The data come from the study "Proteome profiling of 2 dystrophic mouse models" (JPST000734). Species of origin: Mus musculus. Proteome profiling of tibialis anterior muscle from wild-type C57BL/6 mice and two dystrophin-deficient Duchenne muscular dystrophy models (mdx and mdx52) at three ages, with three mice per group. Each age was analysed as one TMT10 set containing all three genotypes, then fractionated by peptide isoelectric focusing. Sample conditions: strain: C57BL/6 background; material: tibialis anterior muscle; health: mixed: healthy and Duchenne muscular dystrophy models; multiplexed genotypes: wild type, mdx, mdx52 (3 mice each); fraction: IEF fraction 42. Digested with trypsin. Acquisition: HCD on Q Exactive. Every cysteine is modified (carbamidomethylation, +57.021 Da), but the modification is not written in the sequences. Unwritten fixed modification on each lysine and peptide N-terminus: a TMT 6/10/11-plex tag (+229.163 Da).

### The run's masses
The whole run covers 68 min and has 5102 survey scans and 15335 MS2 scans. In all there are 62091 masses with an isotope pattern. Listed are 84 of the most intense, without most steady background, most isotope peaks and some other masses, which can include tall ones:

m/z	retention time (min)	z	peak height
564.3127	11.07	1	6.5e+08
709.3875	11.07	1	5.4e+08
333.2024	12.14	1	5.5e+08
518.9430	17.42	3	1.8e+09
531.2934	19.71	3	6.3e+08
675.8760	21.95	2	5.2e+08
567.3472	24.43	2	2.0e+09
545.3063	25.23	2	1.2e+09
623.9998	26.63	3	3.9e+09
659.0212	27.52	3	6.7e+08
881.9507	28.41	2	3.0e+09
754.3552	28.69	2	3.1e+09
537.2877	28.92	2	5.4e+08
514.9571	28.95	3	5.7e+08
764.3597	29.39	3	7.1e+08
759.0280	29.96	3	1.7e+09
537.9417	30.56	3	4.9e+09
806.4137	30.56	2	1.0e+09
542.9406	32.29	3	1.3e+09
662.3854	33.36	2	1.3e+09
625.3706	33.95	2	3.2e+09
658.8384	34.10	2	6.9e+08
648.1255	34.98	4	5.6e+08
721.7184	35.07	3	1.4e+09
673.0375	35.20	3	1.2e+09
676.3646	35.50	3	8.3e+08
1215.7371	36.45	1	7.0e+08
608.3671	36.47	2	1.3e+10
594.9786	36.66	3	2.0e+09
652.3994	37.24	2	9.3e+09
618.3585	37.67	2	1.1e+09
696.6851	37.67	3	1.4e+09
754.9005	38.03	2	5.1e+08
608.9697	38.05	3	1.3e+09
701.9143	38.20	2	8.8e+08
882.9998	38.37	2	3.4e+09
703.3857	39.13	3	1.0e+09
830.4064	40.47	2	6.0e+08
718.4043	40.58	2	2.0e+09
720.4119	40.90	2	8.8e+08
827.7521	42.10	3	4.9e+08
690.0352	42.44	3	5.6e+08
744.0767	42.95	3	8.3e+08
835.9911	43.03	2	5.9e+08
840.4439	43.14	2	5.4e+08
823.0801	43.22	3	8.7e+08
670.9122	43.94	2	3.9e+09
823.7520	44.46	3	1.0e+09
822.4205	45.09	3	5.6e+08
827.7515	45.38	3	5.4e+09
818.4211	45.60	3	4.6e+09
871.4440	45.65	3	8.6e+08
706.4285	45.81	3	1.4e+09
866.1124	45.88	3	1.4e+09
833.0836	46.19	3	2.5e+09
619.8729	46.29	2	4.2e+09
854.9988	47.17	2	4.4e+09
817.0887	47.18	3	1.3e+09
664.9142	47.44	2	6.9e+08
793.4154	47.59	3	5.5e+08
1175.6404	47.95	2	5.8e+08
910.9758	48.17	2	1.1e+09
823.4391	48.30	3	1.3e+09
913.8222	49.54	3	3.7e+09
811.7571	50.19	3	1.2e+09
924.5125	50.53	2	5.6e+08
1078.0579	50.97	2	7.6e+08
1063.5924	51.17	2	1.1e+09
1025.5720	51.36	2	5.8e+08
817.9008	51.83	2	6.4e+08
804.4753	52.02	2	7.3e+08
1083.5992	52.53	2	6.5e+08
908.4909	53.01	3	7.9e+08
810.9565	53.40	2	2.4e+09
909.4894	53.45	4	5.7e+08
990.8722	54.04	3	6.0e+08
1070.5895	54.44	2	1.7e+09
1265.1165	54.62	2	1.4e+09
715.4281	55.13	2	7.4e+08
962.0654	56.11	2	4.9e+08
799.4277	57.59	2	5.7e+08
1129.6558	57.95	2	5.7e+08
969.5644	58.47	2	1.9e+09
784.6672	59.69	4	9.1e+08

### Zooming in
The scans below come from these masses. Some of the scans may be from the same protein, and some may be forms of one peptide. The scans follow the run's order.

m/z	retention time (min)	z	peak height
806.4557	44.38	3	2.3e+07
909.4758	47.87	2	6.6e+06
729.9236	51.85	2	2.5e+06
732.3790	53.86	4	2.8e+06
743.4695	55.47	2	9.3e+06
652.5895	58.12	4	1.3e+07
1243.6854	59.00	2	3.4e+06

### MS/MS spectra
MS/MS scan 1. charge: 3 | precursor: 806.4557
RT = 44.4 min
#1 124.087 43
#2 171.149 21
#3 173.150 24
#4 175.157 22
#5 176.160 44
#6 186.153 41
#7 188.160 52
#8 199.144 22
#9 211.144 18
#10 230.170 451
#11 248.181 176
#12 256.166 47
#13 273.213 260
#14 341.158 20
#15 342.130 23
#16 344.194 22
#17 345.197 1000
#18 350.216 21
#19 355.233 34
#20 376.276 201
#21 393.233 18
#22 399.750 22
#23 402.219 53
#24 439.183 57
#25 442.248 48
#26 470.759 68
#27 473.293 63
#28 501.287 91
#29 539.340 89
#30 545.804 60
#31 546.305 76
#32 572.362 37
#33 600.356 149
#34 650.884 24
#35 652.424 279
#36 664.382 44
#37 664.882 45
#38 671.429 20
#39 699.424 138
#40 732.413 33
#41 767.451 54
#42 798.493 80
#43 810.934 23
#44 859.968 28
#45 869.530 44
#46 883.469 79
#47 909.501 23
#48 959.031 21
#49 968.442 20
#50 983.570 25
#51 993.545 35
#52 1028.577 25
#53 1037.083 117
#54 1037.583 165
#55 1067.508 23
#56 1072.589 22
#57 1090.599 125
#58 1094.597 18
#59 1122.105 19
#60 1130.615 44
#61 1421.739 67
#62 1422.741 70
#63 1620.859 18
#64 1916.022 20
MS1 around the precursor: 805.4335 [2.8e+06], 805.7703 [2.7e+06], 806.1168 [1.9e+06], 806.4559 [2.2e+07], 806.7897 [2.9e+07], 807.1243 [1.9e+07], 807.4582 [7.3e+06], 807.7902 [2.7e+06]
Peptide call: N[Deamidated]GVVVVATSNRPPEDLYK
Confidence: 0.99
Close rivals: none
Peak labels: 171.15: VV-CO internal, 199.14: VV internal, 230.17: whole tag, 256.17: GVV internal, 342.13: PED internal, 345.20: b_1, 355.23: GVVV internal, 376.28: y_1, 402.22: b_2, 439.18: PPED internal, 473.29: a_3, 501.29: b_3, 539.34: y_2, 545.80: y_7++, 546.31: y_7++ isotope, 572.36: a_4, 600.36: b_4, 652.42: y_3, 664.38: b_11++, 664.88: b_11++ isotope, 671.43: a_5, 699.42: b_5, 767.45: y_4, 798.49: b_6, 859.97: y_13++, 869.53: b_7, 883.47: b_15++, 909.50: y_14++, 959.03: y_15++, 993.55: y_6, 1028.58: y_17-NH3++, 1037.08: y_17++, 1037.58: y_17++ isotope, 1072.59: y_7-H2O, 1090.60: y_7

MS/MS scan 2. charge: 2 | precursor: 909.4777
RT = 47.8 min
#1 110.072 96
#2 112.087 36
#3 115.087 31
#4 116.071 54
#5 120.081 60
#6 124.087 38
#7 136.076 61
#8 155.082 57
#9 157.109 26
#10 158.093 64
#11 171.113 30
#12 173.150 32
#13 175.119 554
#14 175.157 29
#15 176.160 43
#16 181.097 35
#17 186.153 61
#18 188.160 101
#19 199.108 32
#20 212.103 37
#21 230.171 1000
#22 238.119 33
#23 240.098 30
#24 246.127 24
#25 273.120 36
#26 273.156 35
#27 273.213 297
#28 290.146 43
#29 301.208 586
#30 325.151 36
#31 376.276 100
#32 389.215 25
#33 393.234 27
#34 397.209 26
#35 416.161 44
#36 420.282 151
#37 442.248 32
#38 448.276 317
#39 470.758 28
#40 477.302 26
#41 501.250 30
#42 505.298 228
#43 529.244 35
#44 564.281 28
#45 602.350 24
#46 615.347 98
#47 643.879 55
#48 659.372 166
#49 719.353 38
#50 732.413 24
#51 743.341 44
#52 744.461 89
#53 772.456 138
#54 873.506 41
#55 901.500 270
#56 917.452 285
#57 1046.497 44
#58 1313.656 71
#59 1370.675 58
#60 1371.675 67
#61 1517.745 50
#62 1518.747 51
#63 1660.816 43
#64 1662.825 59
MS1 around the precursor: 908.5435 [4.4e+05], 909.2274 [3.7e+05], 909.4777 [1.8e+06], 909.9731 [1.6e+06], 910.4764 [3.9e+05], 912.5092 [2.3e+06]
Peptide call: AFGPGLEPTGCIVDR
Confidence: 0.99
Close rivals: none
Peak labels: 112.09: immonium R-NH3, 120.08: immonium F, 155.08: GP internal, 157.11: y_1-H2O, 158.09: y_1-NH3, 171.11: GL internal, 175.12: y_1, 181.10: PT-H2O internal, 199.11: PT internal, 212.10: GPG internal, 230.17: whole tag, 273.12: y_2-NH3, 273.21: a_1, 290.15: y_2, 301.21: b_1, 389.22: y_3, 397.21: PGLE internal, 416.16: PTGC internal, 420.28: a_2, 448.28: b_2, 477.30: a_3, 505.30: b_3, 529.24: PTGCI internal, 602.35: b_4, 659.37: b_5, 719.35: y_6, 744.46: a_6, 772.46: b_6, 873.51: a_7, 901.50: b_7, 917.45: y_8, 1046.50: y_9, 1313.66: y_12, 1370.68: y_13, 1371.68: y_13 isotope, 1517.75: y_14, 1518.75: y_14 isotope

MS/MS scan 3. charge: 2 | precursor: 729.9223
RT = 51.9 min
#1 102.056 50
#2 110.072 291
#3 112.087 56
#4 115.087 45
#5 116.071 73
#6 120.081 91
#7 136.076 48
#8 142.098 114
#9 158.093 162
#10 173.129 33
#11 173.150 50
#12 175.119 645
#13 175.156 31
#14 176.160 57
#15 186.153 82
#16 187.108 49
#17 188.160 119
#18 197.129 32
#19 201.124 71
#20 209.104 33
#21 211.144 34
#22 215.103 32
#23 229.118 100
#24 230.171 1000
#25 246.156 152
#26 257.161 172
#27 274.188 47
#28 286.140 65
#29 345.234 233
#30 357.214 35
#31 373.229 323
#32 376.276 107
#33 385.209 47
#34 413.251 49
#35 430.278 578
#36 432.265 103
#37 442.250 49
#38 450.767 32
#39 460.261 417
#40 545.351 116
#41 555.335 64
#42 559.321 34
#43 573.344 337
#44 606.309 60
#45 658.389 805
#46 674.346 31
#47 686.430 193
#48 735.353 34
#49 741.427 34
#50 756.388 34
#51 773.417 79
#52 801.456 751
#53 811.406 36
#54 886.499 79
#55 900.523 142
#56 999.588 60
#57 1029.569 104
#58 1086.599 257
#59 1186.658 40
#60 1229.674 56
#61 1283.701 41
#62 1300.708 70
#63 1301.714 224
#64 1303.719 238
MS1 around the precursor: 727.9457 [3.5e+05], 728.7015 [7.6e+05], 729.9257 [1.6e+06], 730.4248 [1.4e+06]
Peptide call: E[Methyl]SIIDVEGVVR
Confidence: 0.90
Close rivals: none
Peak labels: 102.06: immonium E, 112.09: immonium R-NH3, 158.09: y_1-NH3, 173.13: SI-CO internal, 175.12: y_1, 187.11: DV-CO internal, 201.12: SI internal, 215.10: DV internal, 229.12: ID internal, 230.17: whole tag, 257.16: y_2-NH3, 274.19: y_2, 286.14: VEG internal, 345.23: a_1, 373.23: b_1, 385.21: VEGV internal, 413.25: y_4-NH3, 430.28: y_4, 432.27: a_2, 442.25: b_2-H2O, 460.26: b_2, 545.35: a_3, 555.34: b_3-H2O, 559.32: y_5, 573.34: b_3, 658.39: y_6, 686.43: b_4, 756.39: y_7-NH3, 773.42: y_7, 801.46: b_5, 886.50: y_8, 900.52: b_6, 999.59: y_9, 1029.57: b_7, 1086.60: b_8

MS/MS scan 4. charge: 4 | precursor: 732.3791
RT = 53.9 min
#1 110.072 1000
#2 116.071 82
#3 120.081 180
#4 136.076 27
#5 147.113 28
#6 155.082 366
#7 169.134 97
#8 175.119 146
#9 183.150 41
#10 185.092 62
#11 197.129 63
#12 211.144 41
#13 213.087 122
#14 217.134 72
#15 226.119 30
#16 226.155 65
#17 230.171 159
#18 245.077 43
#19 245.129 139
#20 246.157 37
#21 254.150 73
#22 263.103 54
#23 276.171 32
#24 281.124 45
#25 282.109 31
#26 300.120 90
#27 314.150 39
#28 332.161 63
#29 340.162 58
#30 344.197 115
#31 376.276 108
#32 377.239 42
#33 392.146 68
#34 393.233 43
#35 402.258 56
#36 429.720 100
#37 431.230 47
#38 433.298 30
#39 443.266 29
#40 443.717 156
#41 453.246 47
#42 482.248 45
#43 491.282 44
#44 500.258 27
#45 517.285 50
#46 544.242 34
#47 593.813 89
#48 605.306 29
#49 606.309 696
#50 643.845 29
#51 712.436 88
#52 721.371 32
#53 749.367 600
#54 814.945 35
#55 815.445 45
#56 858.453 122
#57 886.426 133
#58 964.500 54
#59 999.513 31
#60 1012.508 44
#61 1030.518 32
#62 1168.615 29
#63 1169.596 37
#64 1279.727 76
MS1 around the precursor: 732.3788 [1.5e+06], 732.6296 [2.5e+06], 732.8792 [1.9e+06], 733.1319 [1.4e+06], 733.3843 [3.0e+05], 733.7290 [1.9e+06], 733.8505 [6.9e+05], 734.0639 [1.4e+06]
Peptide call: FNDE[Methyl]HIPDSPFVVPVASLSDDARR
Confidence: 0.90
Close rivals: none
Peak labels: 110.07: immonium H, 120.08: immonium F, 169.13: VP-CO internal, 175.12: y_1, 183.15: IP-CO internal, 185.09: SP internal, 197.13: VP internal, 211.14: IP internal, 213.09: PD internal, 217.13: PF-CO internal, 230.17: whole tag, 245.13: PF internal, 281.12: E[Methyl]H internal, 282.11: PDS-H2O internal, 300.12: PDS internal, 314.15: SPF-H2O internal, 332.16: SPF internal, 344.20: PFV internal, 377.24: b_1, 402.26: y_3, 431.23: SPFV internal, 443.27: PFVV internal, 443.72: b_5++, 491.28: b_2, 500.26: b_6++, 517.29: y_4, 544.24: PDSPF internal, 593.81: y_11++, 606.31: b_3, 721.37: a_4, 749.37: b_4, 814.95: y_15++, 815.45: y_15++ isotope, 858.45: y_16++, 886.43: b_5, 964.50: y_18++, 999.51: b_6, 1168.62: y_11-H2O, 1169.60: y_11-NH3

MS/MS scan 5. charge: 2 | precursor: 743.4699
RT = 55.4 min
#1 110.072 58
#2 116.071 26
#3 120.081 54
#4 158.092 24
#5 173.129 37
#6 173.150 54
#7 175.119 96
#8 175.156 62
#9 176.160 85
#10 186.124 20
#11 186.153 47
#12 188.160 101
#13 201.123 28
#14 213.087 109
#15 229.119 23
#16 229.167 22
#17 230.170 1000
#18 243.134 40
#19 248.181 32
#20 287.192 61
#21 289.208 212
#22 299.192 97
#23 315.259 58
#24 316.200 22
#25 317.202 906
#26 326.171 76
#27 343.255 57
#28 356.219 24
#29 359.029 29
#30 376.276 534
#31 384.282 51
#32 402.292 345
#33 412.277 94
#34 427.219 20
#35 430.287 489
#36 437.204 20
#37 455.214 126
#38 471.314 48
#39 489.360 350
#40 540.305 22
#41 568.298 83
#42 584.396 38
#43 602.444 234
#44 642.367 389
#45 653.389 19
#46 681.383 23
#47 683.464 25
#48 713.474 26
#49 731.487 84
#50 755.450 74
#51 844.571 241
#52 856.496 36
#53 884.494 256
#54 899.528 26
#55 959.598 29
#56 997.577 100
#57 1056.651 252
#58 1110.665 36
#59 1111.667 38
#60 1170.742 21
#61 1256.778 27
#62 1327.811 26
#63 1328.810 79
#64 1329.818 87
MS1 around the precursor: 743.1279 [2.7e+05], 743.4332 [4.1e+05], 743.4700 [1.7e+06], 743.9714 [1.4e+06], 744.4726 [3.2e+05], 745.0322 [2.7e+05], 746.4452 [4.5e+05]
Peptide call: SLPDLEILK
Confidence: 0.99
Close rivals: none
Peak labels: 201.12: DL-CO internal, 213.09: PD internal, 229.12: DL internal, 230.17: whole tag, 243.13: LE internal, 289.21: a_1, 317.20: b_1, 326.17: LPD internal, 356.22: LEI internal, 376.28: y_1, 402.29: a_2, 412.28: b_2-H2O, 430.29: b_2, 455.21: PDLE internal, 489.36: y_2, 568.30: PDLEI internal, 602.44: y_3, 642.37: b_4, 681.38: PDLEIL internal, 713.47: y_4-H2O, 731.49: y_4, 755.45: b_5, 844.57: y_5, 856.50: a_6, 884.49: b_6, 959.60: y_6, 997.58: b_7, 1056.65: y_7, 1110.67: b_8, 1111.67: b_8 isotope

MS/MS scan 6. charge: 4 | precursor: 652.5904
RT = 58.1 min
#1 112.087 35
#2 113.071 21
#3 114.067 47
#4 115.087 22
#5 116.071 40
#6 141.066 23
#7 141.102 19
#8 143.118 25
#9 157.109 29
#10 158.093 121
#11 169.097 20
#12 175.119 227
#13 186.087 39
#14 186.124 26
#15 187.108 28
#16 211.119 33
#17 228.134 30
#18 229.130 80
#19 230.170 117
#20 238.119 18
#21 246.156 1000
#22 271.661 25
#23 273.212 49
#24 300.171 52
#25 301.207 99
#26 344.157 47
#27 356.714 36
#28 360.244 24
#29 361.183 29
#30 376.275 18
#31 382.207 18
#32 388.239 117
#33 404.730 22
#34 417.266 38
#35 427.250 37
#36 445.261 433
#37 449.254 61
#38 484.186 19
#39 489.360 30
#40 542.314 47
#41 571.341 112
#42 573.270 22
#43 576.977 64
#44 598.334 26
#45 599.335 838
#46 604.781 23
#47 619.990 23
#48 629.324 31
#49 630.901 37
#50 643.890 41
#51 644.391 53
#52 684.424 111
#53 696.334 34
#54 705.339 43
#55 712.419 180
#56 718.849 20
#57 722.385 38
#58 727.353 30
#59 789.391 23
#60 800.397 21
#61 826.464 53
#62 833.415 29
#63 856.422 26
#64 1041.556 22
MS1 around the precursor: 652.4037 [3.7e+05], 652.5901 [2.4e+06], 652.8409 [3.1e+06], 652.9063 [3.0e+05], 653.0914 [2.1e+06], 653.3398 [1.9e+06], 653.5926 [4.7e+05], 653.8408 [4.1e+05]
Peptide call: ASGPGLNASGIPASLPVEFTIDAR, carrying a potassium ion in place of a proton (+37.956 Da) at an undetermined site
Confidence: 0.90
Close rivals: none
Peak labels: 112.09: immonium R-NH3, 141.10: PA-CO internal, 157.11: y_1-H2O, 158.09: y_1-NH3, 169.10: PA internal, 175.12: y_1, 186.09: NA internal, 228.13: LN internal, 229.13: y_2-NH3, 230.17: whole tag, 246.16: y_2, 273.21: a_1, 301.21: b_1, 344.16: y_3-NH3, 360.24: a_2, 361.18: y_3, 382.21: PGLN internal, 388.24: b_2, 417.27: a_3, 427.25: b_3-H2O, 445.26: b_3, 542.31: b_4, 571.34: a_5, 599.34: b_5, 684.42: a_6, 712.42: b_6, 718.85: y_13-NH3++, 722.39: y_6, 727.35: y_13++, 826.46: b_7, 1041.56: b_10

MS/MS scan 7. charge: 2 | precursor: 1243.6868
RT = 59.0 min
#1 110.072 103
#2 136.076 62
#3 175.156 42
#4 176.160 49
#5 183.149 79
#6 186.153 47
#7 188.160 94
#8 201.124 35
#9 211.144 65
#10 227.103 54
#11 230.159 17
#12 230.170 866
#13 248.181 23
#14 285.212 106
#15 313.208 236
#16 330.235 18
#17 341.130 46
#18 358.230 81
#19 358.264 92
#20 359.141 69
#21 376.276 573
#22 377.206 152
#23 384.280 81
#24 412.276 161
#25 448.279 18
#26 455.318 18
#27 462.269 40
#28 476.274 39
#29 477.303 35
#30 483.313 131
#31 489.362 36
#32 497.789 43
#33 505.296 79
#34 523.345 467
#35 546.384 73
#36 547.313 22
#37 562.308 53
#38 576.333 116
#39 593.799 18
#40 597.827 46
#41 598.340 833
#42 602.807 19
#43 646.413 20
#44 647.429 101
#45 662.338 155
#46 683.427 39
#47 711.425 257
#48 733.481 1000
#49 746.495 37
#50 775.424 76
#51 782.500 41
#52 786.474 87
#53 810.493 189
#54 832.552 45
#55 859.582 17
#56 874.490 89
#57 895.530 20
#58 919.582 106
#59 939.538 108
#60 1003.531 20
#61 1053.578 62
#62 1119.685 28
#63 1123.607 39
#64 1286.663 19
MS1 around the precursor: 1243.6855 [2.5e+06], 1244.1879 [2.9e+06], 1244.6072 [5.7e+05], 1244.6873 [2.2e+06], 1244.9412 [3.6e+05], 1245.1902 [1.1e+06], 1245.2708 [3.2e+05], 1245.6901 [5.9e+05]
Peptide call: M[Oxidation]VADLVENSYSISVPIFK
Confidence: 0.99
Close rivals: none
Peak labels: 136.08: immonium Y, 230.17: whole tag, 358.26: y_1-H2O, 376.28: y_1, 377.21: b_1, 412.28: b_2-CH4SO, 448.28: a_2, 476.27: b_2, 483.31: b_3-CH4SO, 523.35: y_2, 547.31: b_3, 598.34: b_4-CH4SO, 662.34: b_4, 711.43: b_5-CH4SO, 733.48: y_4, 775.42: b_5, 810.49: b_6-CH4SO, 832.55: y_5, 874.49: b_6, 919.58: y_6, 939.54: b_7-CH4SO, 1003.53: b_7, 1053.58: b_8-CH4SO

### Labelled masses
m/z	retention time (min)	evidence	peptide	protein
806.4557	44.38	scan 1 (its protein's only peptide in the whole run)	N[Deamidated]GVVVVATSNRPPEDLYK	Afg1l (rests on one peptide)
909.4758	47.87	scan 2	AFGPGLEPTGCIVDR	Flnc
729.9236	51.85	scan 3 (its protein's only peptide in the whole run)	E[Methyl]SIIDVEGVVR	Dars1 (rests on one peptide)
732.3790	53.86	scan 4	FNDE[Methyl]HIPDSPFVVPVASLSDDARR	Flnc
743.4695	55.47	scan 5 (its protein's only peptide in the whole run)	SLPDLEILK	Fbxo4 (rests on one peptide)
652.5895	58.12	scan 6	ASGPGLNASGIPASLPVEFTIDAR with a potassium ion in place of a proton (+37.956 Da) (unlocalised)	Flnc
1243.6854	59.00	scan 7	M[Oxidation]VADLVENSYSISVPIFK	Hdlbp

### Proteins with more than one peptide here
- Scans 2, 4 and 6: 3 peptides of Filamin-C (Flnc, Q8VHX6). These scans cover residues 673-687, 1545-1568 and 2388-2411 of its 2726 residues.